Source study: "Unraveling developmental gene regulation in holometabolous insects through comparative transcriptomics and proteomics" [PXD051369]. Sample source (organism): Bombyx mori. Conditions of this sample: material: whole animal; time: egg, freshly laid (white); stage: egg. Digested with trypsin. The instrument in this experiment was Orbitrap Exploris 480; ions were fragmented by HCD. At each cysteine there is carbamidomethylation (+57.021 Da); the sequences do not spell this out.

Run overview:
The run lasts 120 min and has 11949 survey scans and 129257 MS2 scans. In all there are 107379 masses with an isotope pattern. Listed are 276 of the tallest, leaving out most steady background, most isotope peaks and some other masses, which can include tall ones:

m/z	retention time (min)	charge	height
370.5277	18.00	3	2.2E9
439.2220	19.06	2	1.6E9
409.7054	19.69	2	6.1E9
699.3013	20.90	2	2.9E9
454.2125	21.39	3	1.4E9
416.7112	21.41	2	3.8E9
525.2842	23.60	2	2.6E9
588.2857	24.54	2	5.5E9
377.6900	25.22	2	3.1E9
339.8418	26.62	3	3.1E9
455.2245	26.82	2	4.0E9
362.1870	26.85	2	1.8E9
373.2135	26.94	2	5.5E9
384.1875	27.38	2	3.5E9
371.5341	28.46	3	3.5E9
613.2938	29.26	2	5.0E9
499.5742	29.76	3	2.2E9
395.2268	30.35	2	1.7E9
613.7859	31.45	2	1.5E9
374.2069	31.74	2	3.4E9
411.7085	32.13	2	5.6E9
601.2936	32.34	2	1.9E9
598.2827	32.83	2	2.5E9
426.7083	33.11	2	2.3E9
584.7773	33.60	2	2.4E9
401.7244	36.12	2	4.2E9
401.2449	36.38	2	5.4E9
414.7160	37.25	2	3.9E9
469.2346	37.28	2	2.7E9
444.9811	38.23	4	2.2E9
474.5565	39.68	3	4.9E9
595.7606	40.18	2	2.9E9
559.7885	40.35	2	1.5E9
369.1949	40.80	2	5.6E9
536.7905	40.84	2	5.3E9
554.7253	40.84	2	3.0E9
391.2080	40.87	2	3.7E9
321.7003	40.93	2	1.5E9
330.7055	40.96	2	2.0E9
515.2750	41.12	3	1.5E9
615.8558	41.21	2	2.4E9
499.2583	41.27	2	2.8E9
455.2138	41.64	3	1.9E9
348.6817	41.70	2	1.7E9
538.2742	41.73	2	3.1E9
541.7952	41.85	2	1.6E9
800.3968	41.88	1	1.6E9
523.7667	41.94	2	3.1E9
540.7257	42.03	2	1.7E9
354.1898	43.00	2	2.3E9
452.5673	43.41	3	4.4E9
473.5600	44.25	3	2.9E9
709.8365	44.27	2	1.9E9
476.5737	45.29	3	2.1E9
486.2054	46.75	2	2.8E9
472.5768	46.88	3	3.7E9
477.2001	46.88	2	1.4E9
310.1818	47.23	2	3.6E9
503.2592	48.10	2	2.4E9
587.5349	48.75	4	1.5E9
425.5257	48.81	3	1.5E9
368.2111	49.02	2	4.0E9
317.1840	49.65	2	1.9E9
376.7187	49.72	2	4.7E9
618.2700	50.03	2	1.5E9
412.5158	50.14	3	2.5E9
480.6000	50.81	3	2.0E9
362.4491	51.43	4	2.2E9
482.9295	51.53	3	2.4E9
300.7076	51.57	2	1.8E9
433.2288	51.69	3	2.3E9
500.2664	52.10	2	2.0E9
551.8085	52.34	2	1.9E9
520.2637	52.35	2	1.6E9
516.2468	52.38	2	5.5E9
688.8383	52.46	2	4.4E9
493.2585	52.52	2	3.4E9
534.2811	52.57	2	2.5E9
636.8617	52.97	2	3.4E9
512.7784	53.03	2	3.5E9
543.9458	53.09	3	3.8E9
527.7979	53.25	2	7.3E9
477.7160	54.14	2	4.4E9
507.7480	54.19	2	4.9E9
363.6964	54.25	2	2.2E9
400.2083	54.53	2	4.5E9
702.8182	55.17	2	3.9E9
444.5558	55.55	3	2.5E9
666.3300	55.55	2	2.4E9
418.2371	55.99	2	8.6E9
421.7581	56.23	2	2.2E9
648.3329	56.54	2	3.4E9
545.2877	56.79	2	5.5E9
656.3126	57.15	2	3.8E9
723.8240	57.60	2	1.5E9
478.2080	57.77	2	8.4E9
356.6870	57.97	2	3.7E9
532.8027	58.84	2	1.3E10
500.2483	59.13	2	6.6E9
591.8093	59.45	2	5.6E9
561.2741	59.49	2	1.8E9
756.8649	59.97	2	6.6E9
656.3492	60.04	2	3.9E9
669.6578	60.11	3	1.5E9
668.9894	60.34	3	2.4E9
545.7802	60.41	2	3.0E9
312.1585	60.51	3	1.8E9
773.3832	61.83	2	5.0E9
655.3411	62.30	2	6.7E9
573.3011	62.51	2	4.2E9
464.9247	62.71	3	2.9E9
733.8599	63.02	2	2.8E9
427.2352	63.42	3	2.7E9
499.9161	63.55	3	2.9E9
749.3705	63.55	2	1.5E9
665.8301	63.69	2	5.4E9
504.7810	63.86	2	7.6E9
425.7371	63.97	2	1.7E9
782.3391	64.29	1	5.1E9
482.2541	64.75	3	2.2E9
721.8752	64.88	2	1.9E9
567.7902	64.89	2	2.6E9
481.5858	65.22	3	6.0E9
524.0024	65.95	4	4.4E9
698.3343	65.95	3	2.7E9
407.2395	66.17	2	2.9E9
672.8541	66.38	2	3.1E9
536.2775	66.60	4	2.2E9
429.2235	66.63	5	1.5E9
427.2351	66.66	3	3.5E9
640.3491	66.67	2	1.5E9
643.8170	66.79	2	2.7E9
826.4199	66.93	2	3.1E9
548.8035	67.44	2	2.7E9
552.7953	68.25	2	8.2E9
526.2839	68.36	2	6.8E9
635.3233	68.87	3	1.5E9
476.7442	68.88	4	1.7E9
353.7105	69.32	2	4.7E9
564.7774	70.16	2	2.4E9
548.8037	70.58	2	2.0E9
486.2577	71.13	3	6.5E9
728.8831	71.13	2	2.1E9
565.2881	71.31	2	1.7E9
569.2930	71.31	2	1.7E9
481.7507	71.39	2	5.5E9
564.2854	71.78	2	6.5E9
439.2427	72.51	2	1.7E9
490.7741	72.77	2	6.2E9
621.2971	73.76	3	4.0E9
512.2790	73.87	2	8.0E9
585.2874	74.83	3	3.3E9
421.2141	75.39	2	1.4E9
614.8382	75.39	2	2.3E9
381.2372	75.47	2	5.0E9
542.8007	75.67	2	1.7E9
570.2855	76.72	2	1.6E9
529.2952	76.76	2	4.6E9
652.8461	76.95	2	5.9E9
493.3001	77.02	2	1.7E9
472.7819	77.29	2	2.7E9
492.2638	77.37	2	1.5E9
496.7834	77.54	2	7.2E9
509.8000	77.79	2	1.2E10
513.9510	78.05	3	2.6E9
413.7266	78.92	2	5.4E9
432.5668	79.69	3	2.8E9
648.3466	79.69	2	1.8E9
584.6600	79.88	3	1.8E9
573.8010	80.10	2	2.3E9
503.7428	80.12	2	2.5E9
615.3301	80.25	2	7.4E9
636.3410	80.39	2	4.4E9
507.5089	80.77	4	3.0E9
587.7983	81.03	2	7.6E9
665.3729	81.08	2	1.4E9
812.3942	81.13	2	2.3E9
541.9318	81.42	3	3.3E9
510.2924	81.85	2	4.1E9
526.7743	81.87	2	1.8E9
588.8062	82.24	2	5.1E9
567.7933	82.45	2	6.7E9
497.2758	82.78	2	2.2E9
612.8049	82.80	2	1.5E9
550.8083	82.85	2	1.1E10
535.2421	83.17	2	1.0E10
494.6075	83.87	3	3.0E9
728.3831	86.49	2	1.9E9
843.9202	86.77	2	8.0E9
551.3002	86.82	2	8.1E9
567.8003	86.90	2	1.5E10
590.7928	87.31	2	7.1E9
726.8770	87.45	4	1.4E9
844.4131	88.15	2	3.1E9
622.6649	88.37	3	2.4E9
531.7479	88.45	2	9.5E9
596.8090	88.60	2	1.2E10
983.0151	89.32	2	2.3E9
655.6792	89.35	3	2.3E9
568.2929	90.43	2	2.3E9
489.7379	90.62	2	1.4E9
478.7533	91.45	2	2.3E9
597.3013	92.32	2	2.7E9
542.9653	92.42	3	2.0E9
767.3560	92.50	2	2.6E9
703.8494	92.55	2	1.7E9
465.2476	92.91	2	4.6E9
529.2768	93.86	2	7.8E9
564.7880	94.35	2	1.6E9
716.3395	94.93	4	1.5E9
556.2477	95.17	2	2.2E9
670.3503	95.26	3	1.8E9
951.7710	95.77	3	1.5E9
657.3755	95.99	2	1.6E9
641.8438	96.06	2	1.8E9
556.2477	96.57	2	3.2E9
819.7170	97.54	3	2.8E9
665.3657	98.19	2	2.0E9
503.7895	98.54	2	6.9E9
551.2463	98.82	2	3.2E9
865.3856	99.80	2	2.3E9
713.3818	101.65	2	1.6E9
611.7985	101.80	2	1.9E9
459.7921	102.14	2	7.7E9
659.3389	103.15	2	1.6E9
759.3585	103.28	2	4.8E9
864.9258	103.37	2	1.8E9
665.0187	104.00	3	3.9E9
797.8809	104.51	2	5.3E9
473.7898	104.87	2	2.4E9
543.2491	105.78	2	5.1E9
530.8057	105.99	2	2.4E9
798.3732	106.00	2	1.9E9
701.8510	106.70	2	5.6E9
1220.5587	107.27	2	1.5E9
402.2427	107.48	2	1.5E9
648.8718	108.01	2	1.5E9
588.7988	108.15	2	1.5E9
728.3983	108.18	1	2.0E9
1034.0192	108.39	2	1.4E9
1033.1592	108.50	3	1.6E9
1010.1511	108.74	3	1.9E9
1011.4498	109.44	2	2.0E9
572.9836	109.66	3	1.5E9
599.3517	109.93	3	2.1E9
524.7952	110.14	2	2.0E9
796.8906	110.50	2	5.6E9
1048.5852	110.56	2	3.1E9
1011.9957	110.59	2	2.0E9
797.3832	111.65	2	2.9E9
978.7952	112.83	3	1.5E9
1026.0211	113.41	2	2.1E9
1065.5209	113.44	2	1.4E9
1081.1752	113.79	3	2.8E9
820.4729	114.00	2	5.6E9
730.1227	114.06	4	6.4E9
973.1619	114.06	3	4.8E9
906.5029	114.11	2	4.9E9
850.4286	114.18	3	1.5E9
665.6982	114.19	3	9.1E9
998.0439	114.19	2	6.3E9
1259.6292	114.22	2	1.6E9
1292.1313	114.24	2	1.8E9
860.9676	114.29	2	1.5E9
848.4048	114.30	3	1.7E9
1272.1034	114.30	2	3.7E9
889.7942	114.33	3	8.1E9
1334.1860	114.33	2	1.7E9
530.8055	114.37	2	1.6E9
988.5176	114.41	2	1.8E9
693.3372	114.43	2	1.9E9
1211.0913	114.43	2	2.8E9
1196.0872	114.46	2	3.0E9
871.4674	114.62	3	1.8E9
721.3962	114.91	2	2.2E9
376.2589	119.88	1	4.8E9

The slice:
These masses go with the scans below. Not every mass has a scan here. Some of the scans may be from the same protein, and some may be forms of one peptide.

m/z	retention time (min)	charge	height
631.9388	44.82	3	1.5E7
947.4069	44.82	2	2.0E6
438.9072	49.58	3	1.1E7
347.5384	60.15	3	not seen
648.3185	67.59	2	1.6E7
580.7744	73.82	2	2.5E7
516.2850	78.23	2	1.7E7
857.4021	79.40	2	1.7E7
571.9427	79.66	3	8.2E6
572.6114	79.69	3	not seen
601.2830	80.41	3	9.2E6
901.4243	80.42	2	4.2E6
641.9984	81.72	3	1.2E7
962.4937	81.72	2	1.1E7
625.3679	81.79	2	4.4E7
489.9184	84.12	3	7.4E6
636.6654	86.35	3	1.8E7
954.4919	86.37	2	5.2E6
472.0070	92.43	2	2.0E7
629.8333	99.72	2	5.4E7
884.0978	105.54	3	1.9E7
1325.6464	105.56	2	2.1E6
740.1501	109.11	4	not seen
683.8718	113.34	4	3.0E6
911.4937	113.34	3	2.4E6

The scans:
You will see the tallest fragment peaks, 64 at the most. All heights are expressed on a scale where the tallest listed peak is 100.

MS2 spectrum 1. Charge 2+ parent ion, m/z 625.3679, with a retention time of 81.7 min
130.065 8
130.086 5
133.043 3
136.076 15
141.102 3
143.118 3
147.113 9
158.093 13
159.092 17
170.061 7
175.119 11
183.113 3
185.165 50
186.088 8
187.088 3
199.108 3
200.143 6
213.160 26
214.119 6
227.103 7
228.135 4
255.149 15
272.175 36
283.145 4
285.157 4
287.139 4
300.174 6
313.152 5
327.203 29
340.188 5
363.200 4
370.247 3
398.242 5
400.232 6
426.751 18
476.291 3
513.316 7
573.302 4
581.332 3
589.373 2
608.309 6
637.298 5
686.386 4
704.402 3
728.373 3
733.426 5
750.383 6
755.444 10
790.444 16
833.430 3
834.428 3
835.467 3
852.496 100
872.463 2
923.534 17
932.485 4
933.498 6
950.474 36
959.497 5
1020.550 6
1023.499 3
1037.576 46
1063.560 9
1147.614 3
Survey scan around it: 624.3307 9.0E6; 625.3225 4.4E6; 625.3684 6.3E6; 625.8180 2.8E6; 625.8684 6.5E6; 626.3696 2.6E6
Candidate peptides:
- LVNAPELLQPR, probability 99%
Peak assignments: 852.50: y7, 185.17: a2, 1037.58: y9, 272.18: y2, 327.20: b3, 213.16: b2, 426.75: y7(2+), 923.53: y8, 255.15: y2-NH3, 158.09: y1-NH3, 175.12: y1, 755.44: y6, 186.09: internal NA, 513.32: y4, 227.10: internal PE, 400.23: y3, 214.12: internal VN, 1020.55: y9-NH3, 340.19: internal PEL, 398.24: b4, 285.16: internal VNA, 199.11: internal PE-CO, 370.25: a4, 581.33: internal PELLQ, 835.47: y7-NH3
Probably mixed in: WLCGGSLITSR/2 at m/z 625.32, with 300.17: b2, 363.20: y3, 589.37: y5, 733.43: y7, 790.44: y8, 950.47: y9, 1063.56: y10

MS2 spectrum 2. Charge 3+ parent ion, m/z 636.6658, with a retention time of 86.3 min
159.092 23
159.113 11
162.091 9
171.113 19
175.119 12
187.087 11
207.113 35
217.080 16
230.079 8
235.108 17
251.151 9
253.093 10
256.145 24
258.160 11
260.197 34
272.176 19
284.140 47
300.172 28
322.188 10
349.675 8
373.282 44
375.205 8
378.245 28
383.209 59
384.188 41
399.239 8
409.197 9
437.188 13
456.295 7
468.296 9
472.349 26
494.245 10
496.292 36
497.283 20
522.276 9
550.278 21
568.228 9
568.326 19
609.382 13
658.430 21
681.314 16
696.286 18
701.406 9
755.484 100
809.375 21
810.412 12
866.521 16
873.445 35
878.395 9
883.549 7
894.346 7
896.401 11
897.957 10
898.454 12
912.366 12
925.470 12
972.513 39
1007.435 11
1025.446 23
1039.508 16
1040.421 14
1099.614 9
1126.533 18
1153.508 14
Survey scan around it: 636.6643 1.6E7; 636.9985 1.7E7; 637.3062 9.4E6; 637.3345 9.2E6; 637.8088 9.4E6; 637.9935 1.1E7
Candidate peptides:
- LGNQHMQSEQPWVLLK, probability 99%
Peak assignments: 755.48: y6, 383.21: internal PWV, 373.28: y3, 496.29: internal PWVL, 260.20: y2, 378.25: y6(2+), 472.35: y4, 159.09: imm. W, 1025.45: b9, 658.43: y5, 550.28: b5, 809.38: b7, 171.11: b2, 866.52: y7-NH3, 681.31: b6, 1153.51: b10, 437.19: internal GNQH, 898.45: y15(2+) iso1, 1007.44: b9-H2O, 896.40: b8, 897.96: y15(2+), 522.28: a5, 1099.61: y9, 878.40: b8-H2O, 399.24: internal WVL, 883.55: y7

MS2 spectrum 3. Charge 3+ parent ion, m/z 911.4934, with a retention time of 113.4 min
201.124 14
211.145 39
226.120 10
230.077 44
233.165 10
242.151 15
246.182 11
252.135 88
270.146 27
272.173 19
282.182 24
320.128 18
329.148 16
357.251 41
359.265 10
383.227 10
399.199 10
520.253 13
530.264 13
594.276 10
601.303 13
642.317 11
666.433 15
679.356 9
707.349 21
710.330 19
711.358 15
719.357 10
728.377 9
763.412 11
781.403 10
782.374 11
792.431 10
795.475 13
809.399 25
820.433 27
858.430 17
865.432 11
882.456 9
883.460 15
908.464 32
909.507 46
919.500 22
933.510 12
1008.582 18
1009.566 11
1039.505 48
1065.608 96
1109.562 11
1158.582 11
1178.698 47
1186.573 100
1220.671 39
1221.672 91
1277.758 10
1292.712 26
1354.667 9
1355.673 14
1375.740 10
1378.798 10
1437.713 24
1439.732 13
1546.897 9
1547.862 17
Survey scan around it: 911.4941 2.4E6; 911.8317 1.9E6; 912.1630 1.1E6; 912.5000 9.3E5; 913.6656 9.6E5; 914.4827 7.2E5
Candidate peptides:
- DNVPFHVVMFPATVLGVNEGHLLVK, probability 99%
Peak assignments: 1186.57: b10, 1065.61: y10, 252.14: internal PAT-H2O, 1039.51: b9, 1178.70: y11, 909.51: y8, 230.08: b2, 908.46: b8, 270.15: internal PAT, 809.40: b7, 1437.71: b13-H2O, 710.33: b6, 1008.58: y9, 329.15: b3, 666.43: y6, 201.12: internal TV, 1355.67: b12 iso1, 520.25: b9(2+), 795.48: y7, 642.32: b11(2+), 246.18: y2, 1158.58: a10, 1277.76: y12, 719.36: b13-H2O(2+), 781.40: a7, 1378.80: y13, 359.27: y3, 1354.67: b12, 1546.90: y15

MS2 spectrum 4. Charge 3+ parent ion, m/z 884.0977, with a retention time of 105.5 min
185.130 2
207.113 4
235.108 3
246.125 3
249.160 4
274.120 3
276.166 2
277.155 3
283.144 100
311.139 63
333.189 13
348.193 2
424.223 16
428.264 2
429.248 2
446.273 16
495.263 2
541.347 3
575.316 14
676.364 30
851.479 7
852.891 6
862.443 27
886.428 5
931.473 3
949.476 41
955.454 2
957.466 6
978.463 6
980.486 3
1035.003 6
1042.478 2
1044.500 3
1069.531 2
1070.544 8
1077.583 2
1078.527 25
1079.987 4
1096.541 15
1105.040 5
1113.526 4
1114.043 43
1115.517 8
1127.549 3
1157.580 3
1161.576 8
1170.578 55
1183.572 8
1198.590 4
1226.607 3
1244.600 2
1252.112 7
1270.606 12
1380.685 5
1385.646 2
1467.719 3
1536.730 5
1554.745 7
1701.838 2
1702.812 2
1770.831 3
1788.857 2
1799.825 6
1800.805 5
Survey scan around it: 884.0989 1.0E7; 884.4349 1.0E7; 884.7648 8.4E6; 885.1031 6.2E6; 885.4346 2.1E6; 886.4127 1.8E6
Candidate peptides:
- FYLASIRPETSDSSFSWTELGTR, probability 99%
Peak assignments: 283.14: a2, 311.14: b2, 1170.58: y21(2+), 1114.04: y20(2+), 949.48: y8, 676.36: y6, 862.44: y7, 1078.53: y19(2+), 446.27: y4, 424.22: b3, 1096.54: y9, 575.32: y5, 333.19: y3, 1270.61: y11, 1183.57: y10, 851.48: b7, 1252.11: y22(2+), 1554.75: b14, 1035.00: y18(2+), 978.46: y17(2+), 1799.83: y16, 1380.69: b12, 1105.04: y20-H2O(2+), 1536.73: b14-H2O, 207.11: internal SF-CO, 249.16: internal YL-CO, 235.11: internal SF, 277.16: internal YL, 274.12: internal SW, 931.47: y8-H2O, 246.13: internal SW-CO, 1770.83: b16-H2O, 1467.72: b13, 1077.58: b9, 495.26: b4, 429.25: y4-NH3, 1788.86: b16, 348.19: internal YLA, 1385.65: y12, 276.17: y2, 185.13: internal LA, 428.26: y4-H2O

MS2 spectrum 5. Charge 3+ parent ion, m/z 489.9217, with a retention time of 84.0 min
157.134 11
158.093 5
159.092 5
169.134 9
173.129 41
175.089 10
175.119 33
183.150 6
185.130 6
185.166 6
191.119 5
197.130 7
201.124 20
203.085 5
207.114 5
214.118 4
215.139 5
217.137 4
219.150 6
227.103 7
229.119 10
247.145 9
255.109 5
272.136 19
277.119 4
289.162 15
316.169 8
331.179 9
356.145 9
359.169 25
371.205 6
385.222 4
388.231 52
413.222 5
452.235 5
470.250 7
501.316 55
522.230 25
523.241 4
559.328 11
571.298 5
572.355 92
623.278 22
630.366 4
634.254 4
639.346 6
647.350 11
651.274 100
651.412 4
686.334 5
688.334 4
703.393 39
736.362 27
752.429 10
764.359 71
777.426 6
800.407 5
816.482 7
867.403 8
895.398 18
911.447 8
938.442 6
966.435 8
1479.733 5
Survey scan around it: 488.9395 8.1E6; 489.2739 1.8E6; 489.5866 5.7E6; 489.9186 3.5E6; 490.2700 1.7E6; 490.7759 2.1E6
Candidate peptides:
- RSDYELMALVNR with an M+1 precursor, probability 99%
Peak assignments: 651.27: b5, 572.36: y5, 764.36: b6, 501.32: y4, 388.23: y3, 703.39: y6, 175.12: y1, 736.36: a6, 359.17: b3, 522.23: b4, 623.28: a5, 272.14: y2-NH3, 895.40: b7, 289.16: y2, 157.13: internal AL-CO, 175.09: internal MA-CO, 966.44: b8, 316.17: internal LMA, 867.40: a7, 816.48: y7, 185.13: internal AL, 938.44: a8, 371.21: y3-NH3, 158.09: y1-NH3, 203.09: internal MA, 214.12: internal VN, 634.25: b5-NH3

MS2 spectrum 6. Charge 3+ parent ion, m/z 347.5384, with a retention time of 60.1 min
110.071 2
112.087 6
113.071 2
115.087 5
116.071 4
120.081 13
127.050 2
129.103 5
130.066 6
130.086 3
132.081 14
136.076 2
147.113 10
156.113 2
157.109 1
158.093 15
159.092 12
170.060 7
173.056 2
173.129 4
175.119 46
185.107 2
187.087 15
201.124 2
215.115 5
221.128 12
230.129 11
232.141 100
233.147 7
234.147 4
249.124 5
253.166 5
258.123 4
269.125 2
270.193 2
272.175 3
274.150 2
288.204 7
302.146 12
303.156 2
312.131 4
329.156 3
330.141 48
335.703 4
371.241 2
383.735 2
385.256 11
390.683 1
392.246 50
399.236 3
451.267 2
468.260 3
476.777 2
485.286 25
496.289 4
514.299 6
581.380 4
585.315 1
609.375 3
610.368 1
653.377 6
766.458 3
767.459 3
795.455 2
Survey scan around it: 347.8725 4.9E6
Candidate peptides:
- AWLREPLR, probability 99%
Peak assignments: 392.25: y6(2+), 175.12: y1, 485.29: y7(2+), 158.09: y1-NH3, 159.09: imm. W, 385.26: y3, 230.13: a2, 288.20: y2, 514.30: y4, 653.38: y5-NH3, 112.09: imm. R-NH3, 335.70: y5(2+), 496.29: y4-H2O, 258.12: b2, 399.24: internal LRE, 766.46: y6-NH3, 476.78: y7-NH3(2+), 383.74: y6-NH3(2+), 270.19: y2-H2O, 585.32: internal WLRE, 157.11: y1-H2O

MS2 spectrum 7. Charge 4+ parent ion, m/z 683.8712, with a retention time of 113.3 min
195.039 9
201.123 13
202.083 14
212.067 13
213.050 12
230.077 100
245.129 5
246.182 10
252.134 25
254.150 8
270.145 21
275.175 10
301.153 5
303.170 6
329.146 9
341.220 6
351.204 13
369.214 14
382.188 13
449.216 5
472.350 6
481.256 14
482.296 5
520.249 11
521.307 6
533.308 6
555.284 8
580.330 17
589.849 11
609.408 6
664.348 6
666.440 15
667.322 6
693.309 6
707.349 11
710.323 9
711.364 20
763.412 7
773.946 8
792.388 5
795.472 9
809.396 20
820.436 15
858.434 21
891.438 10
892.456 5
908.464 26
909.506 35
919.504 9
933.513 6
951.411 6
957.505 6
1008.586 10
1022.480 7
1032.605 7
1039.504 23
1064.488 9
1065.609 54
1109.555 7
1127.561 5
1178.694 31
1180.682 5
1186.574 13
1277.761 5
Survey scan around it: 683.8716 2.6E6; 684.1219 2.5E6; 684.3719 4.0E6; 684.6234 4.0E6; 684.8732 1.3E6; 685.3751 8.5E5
Same neutral mass as scan 3, at another charge and at about the same time. Shared peaks include that scan's b9, b10, y2, y7, y9, y10, y11 and y12.
Candidate peptides:
- DNVPFHVVMFPATVLGVNEGHLLVK, probability 99%
Peak assignments: 230.08: b2, 1065.61: y10, 1178.69: y11, 908.46: b8, 252.13: internal PAT-H2O, 1039.50: b9, 270.15: internal PAT, 711.36: internal PFHVVM, 809.40: b7, 202.08: a2, 481.26: internal VPFH, 369.21: internal PATV, 212.07: b2-H2O, 1186.57: b10, 201.12: internal TV, 382.19: internal PFH, 213.05: b2-NH3, 589.85: y11(2+), 891.44: b8-NH3, 1008.59: y9, 246.18: y2, 710.32: b6, 329.15: b3, 795.47: y7, 773.95: y15(2+), 1022.48: b9-NH3, 533.31: y10(2+), 609.41: y5, 472.35: y4, 1277.76: y12, 482.30: internal PATVL, 245.13: internal PF, 301.15: a3

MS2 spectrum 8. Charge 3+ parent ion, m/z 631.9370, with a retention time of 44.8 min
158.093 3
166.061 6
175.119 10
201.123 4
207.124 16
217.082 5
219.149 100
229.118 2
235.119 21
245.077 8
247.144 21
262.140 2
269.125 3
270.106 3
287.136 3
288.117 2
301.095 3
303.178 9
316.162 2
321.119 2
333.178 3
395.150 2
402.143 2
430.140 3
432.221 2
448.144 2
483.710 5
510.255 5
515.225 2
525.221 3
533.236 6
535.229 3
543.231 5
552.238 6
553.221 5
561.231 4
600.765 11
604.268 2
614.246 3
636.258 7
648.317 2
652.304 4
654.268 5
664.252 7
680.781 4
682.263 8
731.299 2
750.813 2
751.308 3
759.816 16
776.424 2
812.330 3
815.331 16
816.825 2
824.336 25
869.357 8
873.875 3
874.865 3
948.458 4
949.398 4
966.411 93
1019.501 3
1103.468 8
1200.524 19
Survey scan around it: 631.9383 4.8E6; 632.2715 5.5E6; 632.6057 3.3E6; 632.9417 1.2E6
Candidate peptides:
- FVEGTCPHPGCGYEGAR, probability 99%
Peak assignments: 219.15: a2, 966.41: y9, 824.34: y15(2+), 247.14: b2, 235.12: internal PH, 1200.52: y11, 207.12: internal PH-CO, 815.33: y15-H2O(2+), 759.82: y14(2+), 600.77: y11(2+), 175.12: y1, 303.18: y3, 1103.47: y10, 869.36: y8, 552.24: y10(2+), 543.23: y10-H2O(2+), 483.71: y9(2+), 680.78: y12(2+), 652.30: y6, 201.12: internal VE-CO, 873.88: y16(2+), 158.09: y1-NH3, 812.33: y7, 751.31: y14-NH3(2+), 270.11: internal EGT-H2O, 229.12: internal VE, 432.22: y4, 395.15: internal CPH, 288.12: internal EGT, 731.30: y13(2+), 750.81: y14-H2O(2+)

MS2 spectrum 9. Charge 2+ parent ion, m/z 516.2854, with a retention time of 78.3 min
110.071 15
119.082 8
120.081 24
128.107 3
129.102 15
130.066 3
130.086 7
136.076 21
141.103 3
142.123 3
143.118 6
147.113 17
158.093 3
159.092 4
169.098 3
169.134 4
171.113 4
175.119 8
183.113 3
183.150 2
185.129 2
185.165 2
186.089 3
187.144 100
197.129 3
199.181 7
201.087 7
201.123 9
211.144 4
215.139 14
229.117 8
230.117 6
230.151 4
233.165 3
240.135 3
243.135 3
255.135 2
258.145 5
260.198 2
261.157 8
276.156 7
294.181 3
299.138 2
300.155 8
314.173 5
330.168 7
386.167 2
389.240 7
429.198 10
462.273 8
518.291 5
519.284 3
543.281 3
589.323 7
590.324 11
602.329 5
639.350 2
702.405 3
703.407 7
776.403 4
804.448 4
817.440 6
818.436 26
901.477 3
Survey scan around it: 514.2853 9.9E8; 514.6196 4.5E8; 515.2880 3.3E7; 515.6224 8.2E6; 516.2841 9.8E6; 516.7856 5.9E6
Candidate peptides:
- TLDIAELEK, probability 99%
Peak assignments: 187.14: a2, 147.11: y1, 129.10: y1-H2O, 215.14: b2, 429.20: internal DIAE, 300.16: internal DIA, 389.24: y3, 130.09: y1-NH3, 589.32: y5, 330.17: b3, 276.16: y2, 817.44: y7, 258.15: y2-H2O, 314.17: internal IAE, 197.13: b2-H2O, 702.41: y6

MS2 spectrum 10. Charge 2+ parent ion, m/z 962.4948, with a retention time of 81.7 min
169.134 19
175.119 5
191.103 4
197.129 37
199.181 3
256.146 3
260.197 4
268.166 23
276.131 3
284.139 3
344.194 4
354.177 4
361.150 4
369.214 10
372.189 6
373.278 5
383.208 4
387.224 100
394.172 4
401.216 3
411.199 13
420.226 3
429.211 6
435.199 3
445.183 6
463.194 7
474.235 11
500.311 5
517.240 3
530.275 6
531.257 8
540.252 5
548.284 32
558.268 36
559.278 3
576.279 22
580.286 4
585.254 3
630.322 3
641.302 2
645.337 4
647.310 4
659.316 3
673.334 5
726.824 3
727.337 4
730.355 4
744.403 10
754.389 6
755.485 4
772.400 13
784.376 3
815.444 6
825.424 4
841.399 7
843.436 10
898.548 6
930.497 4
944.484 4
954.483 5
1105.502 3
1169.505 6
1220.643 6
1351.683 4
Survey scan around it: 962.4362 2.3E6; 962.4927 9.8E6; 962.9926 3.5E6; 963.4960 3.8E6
Relative to scan 2, this peptide measures about 16.00 Da heavier. Recurring here: that scan's y2, y3 and y6. Shifted by that mass: that scan's b10 to 1169.51.
Candidate peptides:
- LGNQHM[Oxidation]QSEQPWVLLK, probability 90%
Peak assignments: 1169.51: b10, 373.28: y3, 260.20: y2, 930.50: prec-CH4SO(2+), 755.49: y6, 1105.50: b10-CH4SO, 726.82: b12(2+), 585.25: b10(2+)

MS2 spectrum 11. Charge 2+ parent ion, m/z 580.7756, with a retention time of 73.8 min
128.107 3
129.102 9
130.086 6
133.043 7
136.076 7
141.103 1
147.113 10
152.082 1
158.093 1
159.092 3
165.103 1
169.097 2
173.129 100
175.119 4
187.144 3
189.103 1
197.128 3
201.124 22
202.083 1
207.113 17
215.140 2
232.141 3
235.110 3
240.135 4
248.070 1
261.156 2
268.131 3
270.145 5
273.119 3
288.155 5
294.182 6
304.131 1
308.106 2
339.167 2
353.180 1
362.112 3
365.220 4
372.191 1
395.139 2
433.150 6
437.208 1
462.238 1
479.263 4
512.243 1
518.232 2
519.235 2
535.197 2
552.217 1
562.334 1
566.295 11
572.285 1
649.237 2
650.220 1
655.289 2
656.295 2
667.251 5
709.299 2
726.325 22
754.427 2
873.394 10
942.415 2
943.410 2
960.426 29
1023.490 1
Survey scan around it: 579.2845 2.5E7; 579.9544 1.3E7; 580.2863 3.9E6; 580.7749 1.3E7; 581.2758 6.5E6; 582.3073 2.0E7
Candidate peptides:
- SLSFCSNAFK, probability 99%
Peak assignments: 173.13: a2, 960.43: y8, 201.12: b2, 726.33: y6, 207.11: internal SF-CO, 566.30: y5, 147.11: y1, 873.39: y7, 129.10: y1-H2O, 133.04: imm. C(cam), 294.18: y2, 433.15: internal CSNA, 130.09: y1-NH3, 288.16: b3, 270.15: b3-H2O, 365.22: y3, 479.26: y4, 235.11: internal SF, 362.11: internal CSN, 273.12: internal SNA, 709.30: y6-NH3, 395.14: internal SFC, 308.11: internal FC, 942.42: y8-H2O, 248.07: internal CS, 462.24: y4-NH3, 202.08: internal SN

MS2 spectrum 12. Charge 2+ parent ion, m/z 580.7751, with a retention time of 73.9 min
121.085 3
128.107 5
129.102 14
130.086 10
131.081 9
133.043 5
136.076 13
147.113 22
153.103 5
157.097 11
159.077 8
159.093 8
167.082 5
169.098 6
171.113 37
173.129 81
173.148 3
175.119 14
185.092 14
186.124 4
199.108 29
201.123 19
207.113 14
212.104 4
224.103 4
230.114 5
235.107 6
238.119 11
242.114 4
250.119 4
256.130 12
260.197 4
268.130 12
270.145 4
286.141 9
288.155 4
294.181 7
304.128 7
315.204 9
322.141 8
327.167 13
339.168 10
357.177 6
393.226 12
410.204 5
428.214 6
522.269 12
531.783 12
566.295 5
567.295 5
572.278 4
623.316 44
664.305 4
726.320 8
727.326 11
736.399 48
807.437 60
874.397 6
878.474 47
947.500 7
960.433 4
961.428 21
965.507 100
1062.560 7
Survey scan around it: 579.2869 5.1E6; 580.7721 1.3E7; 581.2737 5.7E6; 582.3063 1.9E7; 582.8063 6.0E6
Same precursor as scan 11 and at about the same time. Shared peaks include scan 11's b2, b3, y1, y2, y5, y6 and y8.
Candidate peptides:
- SLSFCSNAFK, probability 99%
Peak assignments: 173.13: a2, 147.11: y1, 201.12: b2, 129.10: y1-H2O, 130.09: y1-NH3, 726.32: y6, 294.18: y2, 133.04: imm. C(cam), 566.30: y5, 960.43: y8, 270.15: b3-H2O, 288.16: b3

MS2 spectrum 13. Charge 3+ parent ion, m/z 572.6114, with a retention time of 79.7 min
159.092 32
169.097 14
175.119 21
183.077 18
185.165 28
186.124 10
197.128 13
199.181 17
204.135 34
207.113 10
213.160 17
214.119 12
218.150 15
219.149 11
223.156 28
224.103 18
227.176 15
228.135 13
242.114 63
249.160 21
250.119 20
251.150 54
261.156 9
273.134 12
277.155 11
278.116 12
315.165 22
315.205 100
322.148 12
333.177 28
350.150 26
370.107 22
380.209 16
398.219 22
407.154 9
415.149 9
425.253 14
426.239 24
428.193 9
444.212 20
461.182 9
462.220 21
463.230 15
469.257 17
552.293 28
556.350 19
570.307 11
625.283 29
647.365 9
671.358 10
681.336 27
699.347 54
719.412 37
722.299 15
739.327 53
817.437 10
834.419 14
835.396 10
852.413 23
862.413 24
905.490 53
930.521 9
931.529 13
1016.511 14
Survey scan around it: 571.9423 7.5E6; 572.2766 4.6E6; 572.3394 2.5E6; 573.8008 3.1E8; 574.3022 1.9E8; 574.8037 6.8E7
Candidate peptides:
- HLFATEYLNYEEGK with an M+2 precursor, probability 99%
Peak assignments: 251.15: b2, 699.35: b6, 739.33: y6, 204.14: y2, 625.28: y5, 333.18: y3, 223.16: a2, 552.29: b5-H2O, 681.34: b6-H2O, 862.41: b7, 852.41: y7, 398.22: b3, 315.17: y3-H2O, 462.22: y4, 444.21: y4-H2O, 469.26: b4, 380.21: b3-H2O, 722.30: y6-NH3, 834.42: a7, 570.31: b5, 186.12: y2-H2O, 407.15: internal NYE

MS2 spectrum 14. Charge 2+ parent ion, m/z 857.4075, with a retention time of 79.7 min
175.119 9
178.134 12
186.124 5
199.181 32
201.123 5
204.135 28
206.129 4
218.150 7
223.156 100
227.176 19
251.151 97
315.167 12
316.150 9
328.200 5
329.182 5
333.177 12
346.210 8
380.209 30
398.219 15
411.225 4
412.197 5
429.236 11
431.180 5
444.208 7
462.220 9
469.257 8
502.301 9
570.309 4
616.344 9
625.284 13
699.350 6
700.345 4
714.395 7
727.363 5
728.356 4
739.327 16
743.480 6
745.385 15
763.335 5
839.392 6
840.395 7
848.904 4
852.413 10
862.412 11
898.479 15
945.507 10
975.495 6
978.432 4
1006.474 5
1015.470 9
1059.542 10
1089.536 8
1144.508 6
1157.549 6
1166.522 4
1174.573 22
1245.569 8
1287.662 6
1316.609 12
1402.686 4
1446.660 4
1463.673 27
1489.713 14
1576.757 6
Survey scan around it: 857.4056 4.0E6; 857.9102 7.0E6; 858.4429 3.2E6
Candidate peptides:
- HLFATEYLNYEEGK, probability 99%
Peak assignments: 223.16: a2, 251.15: b2, 380.21: b3-H2O, 204.14: y2, 1463.67: y12, 739.33: y6, 398.22: b3, 625.28: y5, 315.17: y3-H2O, 333.18: y3, 1316.61: y11, 862.41: b7, 852.41: y7, 316.15: y3-NH3, 1015.47: y8, 462.22: y4, 1245.57: y10, 469.26: b4, 1089.54: b9, 444.21: y4-H2O, 699.35: b6, 975.50: b8, 1576.76: y13, 1144.51: y9, 186.12: y2-H2O, 848.90: prec-NH3(2+), 570.31: b5

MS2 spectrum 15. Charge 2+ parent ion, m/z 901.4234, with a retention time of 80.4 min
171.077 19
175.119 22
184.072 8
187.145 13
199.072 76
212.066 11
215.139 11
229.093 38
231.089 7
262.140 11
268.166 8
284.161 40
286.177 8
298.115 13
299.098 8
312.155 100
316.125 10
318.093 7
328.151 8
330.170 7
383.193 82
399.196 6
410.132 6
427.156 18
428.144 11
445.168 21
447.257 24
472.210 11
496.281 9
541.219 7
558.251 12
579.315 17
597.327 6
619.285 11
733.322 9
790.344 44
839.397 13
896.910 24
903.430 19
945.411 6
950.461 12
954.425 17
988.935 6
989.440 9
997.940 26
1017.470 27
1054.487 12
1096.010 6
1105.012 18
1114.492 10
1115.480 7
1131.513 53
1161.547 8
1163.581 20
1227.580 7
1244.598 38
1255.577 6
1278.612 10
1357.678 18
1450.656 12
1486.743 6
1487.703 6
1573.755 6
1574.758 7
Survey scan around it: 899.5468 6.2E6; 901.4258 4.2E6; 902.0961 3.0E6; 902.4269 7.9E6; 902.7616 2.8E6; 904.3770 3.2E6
Candidate peptides:
- NNSELLNNLGNFCHR, probability 99%
Peak assignments: 1131.51: y9, 790.34: y6, 1244.60: y10, 229.09: b2, 1017.47: y8, 175.12: y1, 445.17: b4, 903.43: y7, 427.16: b4-H2O, 1357.68: y11, 298.12: b3-H2O, 558.25: b5, 428.14: b4-NH3, 212.07: b2-NH3, 472.21: y3, 1114.49: y9-NH3, 316.13: b3, 733.32: y5, 299.10: b3-NH3, 1227.58: y10-NH3, 1574.76: y13 iso1, 399.20: internal NNLG, 1573.76: y13

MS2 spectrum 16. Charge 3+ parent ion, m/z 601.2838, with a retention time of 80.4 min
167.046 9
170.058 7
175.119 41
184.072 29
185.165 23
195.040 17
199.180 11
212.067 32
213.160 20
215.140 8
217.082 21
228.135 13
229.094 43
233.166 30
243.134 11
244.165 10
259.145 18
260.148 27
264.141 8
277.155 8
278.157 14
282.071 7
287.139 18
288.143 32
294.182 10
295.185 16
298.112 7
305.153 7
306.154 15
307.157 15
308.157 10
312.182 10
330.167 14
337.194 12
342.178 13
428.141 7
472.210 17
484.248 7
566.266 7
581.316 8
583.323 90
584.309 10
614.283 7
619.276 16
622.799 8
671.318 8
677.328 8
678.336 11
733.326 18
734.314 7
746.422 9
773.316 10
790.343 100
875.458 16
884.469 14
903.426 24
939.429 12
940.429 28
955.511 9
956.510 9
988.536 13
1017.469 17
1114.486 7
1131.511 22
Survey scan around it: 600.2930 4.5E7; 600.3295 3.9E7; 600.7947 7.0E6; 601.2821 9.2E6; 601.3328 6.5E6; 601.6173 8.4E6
The same neutral mass as scan 15, in a different charge state and at about the same time. Recurring here: scan 15's b2, y1, y3, y5, y6, y7, y8 and y9.
Candidate peptides:
- NNSELLNNLGNFCHR, probability 99%
Peak assignments: 790.34: y6, 229.09: b2, 175.12: y1, 212.07: b2-NH3, 903.43: y7, 1131.51: y9, 733.33: y5, 472.21: y3, 1017.47: y8, 619.28: y4, 330.17: internal SEL, 342.18: internal LNN, 773.32: y6-NH3, 312.18: y2, 622.80: y10(2+), 614.28: y10-NH3(2+), 428.14: b4-NH3, 1114.49: y9-NH3, 566.27: y9(2+), 298.11: b3-H2O

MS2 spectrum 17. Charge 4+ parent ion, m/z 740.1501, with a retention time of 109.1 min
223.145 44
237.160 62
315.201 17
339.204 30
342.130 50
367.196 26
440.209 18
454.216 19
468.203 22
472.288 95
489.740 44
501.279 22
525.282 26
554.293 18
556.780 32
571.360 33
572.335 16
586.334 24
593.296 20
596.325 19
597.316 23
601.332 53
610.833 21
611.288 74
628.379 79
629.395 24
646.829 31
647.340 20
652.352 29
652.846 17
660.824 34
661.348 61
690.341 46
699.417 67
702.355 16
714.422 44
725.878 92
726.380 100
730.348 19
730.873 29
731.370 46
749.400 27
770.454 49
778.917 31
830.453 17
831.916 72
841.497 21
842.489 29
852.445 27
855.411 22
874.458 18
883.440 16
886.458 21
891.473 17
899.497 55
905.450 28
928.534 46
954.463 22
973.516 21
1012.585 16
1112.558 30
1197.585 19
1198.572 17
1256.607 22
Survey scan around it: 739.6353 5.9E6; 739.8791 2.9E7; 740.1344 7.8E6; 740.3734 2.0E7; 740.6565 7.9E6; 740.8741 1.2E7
Candidate peptides:
- VCAHPPVLKPSEQLFIELGQLEPSLR, probability 90%
Peak assignments: 472.29: y4, 899.50: y8, 601.33: y5, 714.42: y6, 778.92: b14(2+), 852.45: b15(2+), 468.20: b4, 973.52: b17(2+), 440.21: a4, 874.46: b8, 1012.59: y9

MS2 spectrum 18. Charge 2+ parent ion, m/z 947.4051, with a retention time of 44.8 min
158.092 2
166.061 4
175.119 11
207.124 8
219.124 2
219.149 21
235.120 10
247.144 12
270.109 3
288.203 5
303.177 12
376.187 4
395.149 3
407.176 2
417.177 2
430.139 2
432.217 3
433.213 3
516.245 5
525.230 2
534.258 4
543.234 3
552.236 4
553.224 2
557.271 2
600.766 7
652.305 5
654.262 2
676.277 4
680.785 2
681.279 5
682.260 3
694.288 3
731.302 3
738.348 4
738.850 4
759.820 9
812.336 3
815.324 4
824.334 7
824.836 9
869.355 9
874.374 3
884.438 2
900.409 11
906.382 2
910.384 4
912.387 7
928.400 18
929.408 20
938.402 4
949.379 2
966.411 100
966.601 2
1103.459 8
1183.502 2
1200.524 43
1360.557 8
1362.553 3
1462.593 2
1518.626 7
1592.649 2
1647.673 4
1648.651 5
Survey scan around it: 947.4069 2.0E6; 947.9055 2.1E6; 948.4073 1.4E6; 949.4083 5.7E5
The same neutral mass as scan 8, at another charge and at about the same time. The peaks in common include that scan's y10, y10(2+), y11, y11(2+), y12(2+), y13(2+), y14(2+) and y15(2+).
Candidate peptides:
- FVEGTCPHPGCGYEGAR, probability 99%
Peak assignments: 966.41: y9, 1200.52: y11, 219.15: a2, 929.41: b8 iso1, 928.40: b8, 247.14: b2, 303.18: y3, 175.12: y1, 900.41: a8, 235.12: internal PH, 759.82: y14(2+), 824.84: b15(2+), 869.36: y8, 1360.56: y12, 1103.46: y10, 207.12: internal PH-CO, 824.33: y15(2+), 1518.63: y14, 600.77: y11(2+), 1648.65: b15, 652.31: y6, 516.25: b5-H2O, 1647.67: y15, 676.28: b6-H2O, 938.40: prec-H2O(2+), 815.32: y15-H2O(2+), 534.26: b5, 376.19: b3, 910.38: b8-H2O, 552.24: y10(2+), 395.15: internal CPH, 432.22: y4, 731.30: y13(2+), 812.34: y7, 433.21: b4, 694.29: b6, 543.23: y10-H2O(2+), 1183.50: y11-NH3, 680.79: y12(2+), 949.38: y9-NH3, 158.09: y1-NH3, 1462.59: b13

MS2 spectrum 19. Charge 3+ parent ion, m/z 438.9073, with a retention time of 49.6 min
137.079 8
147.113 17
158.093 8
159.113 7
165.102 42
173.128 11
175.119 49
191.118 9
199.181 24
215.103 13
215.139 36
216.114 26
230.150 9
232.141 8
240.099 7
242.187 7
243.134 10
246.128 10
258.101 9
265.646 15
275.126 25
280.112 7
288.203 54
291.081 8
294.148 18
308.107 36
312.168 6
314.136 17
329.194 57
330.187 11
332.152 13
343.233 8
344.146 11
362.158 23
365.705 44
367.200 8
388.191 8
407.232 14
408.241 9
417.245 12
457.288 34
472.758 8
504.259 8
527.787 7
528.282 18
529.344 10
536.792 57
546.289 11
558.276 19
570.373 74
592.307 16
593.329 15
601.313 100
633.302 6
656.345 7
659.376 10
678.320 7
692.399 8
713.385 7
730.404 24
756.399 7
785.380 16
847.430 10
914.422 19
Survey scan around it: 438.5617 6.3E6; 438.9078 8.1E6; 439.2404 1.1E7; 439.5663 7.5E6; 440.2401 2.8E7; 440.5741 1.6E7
Candidate peptides:
- IEQERLEELR, probability 99%
Peak assignments: 601.31: y9(2+), 536.79: y8(2+), 288.20: y2, 175.12: y1, 215.14: a2, 528.28: y4-H2O, 592.31: y9-H2O(2+), 417.25: y3, 330.19: y5(2+), 546.29: y4, 243.13: b2, 659.38: y5, 408.24: y6(2+), 472.76: y7(2+), 158.09: y1-NH3, 527.79: y8-H2O(2+)
Probably mixed in: HHSPVYSVIM[Oxidation]K/3 at m/z 438.56, with 147.11: y1, 275.13: b2, 294.15: y2, 362.16: b3, 407.23: y3, 558.28: b5, 593.33: y5, 756.40: y6

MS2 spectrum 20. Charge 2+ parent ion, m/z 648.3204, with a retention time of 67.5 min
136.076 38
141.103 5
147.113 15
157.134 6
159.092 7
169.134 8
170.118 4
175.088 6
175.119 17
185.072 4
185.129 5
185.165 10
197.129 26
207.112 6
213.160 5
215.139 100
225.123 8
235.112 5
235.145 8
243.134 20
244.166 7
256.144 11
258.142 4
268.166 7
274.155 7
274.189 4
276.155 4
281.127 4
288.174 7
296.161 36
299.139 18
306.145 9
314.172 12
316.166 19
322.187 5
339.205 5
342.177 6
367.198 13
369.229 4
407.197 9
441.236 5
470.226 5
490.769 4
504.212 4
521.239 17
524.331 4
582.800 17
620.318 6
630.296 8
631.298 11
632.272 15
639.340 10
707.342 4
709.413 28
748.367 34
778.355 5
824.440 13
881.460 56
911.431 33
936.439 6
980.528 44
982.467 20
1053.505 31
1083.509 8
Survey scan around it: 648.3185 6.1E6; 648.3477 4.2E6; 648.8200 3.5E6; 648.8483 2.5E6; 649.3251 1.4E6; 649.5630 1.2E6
Candidate peptides:
- EIAAYVQNMEK, probability 99%
Peak assignments: 215.14: a2, 136.08: imm. Y, 296.16: b3-H2O, 748.37: y6, 911.43: y7, 1053.51: y9, 243.13: b2, 982.47: y8, 521.24: y4, 147.11: y1, 632.27: y5-NH3, 367.20: b4-H2O, 314.17: b3, 407.20: y3, 306.15: internal AAY, 225.12: b2-H2O, 342.18: internal VQN, 157.13: internal IA-CO, 185.13: internal IA, 258.14: y2-H2O, 276.16: y2, 504.21: y4-NH3

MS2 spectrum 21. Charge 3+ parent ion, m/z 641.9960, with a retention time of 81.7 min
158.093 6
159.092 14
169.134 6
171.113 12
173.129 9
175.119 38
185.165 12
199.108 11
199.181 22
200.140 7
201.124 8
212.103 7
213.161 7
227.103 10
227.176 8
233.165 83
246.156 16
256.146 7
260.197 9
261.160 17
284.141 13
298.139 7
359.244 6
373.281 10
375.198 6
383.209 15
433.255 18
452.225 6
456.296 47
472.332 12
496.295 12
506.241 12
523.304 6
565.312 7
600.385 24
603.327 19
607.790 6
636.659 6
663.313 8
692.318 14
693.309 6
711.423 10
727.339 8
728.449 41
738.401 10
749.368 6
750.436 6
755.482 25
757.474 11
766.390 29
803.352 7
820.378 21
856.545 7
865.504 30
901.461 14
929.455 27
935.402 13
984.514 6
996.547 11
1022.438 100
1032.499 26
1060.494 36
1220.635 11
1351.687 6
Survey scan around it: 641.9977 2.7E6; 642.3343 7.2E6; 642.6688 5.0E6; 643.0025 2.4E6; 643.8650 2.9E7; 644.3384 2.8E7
The same neutral mass as scan 10, in a different charge state and at about the same time. Recurring here: that scan's y2, y3 and y6.
Candidate peptides:
- LGNQHM[Oxidation]QSEQPWVLLK, probability 90%
Peak assignments: 755.48: y6, 159.09: imm. W, 171.11: b2, 373.28: y3, 260.20: y2
Probably mixed in: FISDQWMEAR/2 at m/z 641.80, with 175.12: y1, 246.16: y2, 261.16: b2, 375.20: y3, 506.24: y4, 692.32: y5, 820.38: y6, 935.40: y7, 1022.44: y8

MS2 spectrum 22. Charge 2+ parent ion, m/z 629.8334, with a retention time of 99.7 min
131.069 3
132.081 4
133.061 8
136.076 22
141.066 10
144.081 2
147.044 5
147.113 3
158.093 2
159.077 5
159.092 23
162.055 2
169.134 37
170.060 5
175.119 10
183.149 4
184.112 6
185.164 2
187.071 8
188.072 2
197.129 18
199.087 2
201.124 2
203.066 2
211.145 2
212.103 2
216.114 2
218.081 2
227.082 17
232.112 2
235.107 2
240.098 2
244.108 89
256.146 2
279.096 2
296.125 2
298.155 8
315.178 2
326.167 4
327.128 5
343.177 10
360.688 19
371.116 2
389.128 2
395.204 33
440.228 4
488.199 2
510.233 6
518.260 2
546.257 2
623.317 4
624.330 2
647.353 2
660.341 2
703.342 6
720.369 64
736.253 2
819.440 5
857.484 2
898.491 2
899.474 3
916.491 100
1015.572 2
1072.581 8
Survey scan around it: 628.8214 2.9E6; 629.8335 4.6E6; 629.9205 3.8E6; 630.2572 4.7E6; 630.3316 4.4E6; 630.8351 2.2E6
Candidate peptides:
- WGVPVPLDGYR, probability 99%
Peak assignments: 916.49: y8, 244.11: b2, 720.37: y6, 169.13: internal VP-CO, 395.20: y3, 159.09: imm. W, 136.08: imm. Y, 360.69: y6(2+), 197.13: internal VP, 175.12: y1, 343.18: b3, 1072.58: y10, 510.23: y4, 703.34: y6-NH3, 819.44: y7, 440.23: b4, 183.15: internal PL-CO, 623.32: y5, 211.15: internal PL, 216.11: a2, 158.09: y1-NH3, 546.26: internal PLDGY

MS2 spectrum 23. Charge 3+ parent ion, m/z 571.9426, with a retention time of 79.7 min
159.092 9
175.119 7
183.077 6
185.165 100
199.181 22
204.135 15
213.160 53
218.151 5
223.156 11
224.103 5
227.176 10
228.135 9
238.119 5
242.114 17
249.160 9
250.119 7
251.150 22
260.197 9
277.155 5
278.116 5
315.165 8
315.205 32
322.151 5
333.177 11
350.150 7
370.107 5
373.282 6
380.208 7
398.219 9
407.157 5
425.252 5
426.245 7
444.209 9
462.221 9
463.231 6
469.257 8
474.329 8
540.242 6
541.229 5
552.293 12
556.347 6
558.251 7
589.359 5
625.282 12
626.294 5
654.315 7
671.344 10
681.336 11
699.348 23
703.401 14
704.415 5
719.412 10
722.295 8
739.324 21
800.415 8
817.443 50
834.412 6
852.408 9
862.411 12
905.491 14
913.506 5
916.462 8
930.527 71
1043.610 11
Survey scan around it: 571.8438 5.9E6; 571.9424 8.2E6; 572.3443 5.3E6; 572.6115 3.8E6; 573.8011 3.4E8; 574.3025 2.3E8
The same neutral mass as scan 14, at another charge and at about the same time. The peaks in common include scan 14's b6, b7, y2, y3, y4, y5, y6 and y7.
Candidate peptides:
- HLFATEYLNYEEGK, probability 99%
Peak assignments: 699.35: b6, 251.15: b2, 739.32: y6, 204.14: y2, 625.28: y5, 862.41: b7, 552.29: b5-H2O, 223.16: a2, 681.34: b6-H2O, 333.18: y3, 462.22: y4, 444.21: y4-H2O, 398.22: b3, 852.41: y7, 315.17: y3-H2O, 722.30: y6-NH3, 469.26: b4, 380.21: b3-H2O, 834.41: a7, 407.16: internal NYE

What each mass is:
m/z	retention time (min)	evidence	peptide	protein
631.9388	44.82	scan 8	FVEGTCPHPGCGYEGAR	BmMRS
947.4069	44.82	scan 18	FVEGTCPHPGCGYEGAR	BmMRS
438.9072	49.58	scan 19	IEQERLEELR	BmMRS
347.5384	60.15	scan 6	AWLREPLR	BmMRS
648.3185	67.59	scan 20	EIAAYVQNMEK	BmMRS
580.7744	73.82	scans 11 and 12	SLSFCSNAFK	BmMRS
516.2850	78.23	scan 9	TLDIAELEK	BmMRS
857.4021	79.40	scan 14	HLFATEYLNYEEGK	BmMRS
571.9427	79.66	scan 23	HLFATEYLNYEEGK	BmMRS
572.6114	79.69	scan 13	HLFATEYLNYEEGK with an M+2 precursor	BmMRS
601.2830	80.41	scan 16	NNSELLNNLGNFCHR	BmMRS
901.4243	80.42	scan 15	NNSELLNNLGNFCHR	BmMRS
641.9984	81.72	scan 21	LGNQHM[Oxidation]QSEQPWVLLK	BmMRS
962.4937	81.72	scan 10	LGNQHM[Oxidation]QSEQPWVLLK	BmMRS
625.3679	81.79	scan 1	LVNAPELLQPR	BmMRS
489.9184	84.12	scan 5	RSDYELMALVNR with an M+1 precursor	BmMRS
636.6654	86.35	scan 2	LGNQHMQSEQPWVLLK	BmMRS
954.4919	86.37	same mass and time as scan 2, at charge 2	LGNQHMQSEQPWVLLK	BmMRS
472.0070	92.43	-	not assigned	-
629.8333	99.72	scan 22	WGVPVPLDGYR	BmMRS
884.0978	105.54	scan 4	FYLASIRPETSDSSFSWTELGTR	BmMRS
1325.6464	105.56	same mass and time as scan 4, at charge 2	FYLASIRPETSDSSFSWTELGTR	BmMRS
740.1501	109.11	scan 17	VCAHPPVLKPSEQLFIELGQLEPSLR	BmMRS
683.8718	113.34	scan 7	DNVPFHVVMFPATVLGVNEGHLLVK	BmMRS
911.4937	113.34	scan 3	DNVPFHVVMFPATVLGVNEGHLLVK	BmMRS

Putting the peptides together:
- Scans 1, 2, 3, 4, 5, 6, 7, 8, 9, 10, 11, 12, 13, 14, 15, 16, 17, 18, 19, 20, 21, 22 and 23: 15 peptides of Methionine--tRNA ligase, cytoplasmic (BmMRS, A0A0D6A6H2). These scans cover residues 392-408, 418-428, 431-456, 476-483, 493-503, 549-587, 613-660, 670-692, 708-723, 801-810 and 828-836 of its 1001 residues.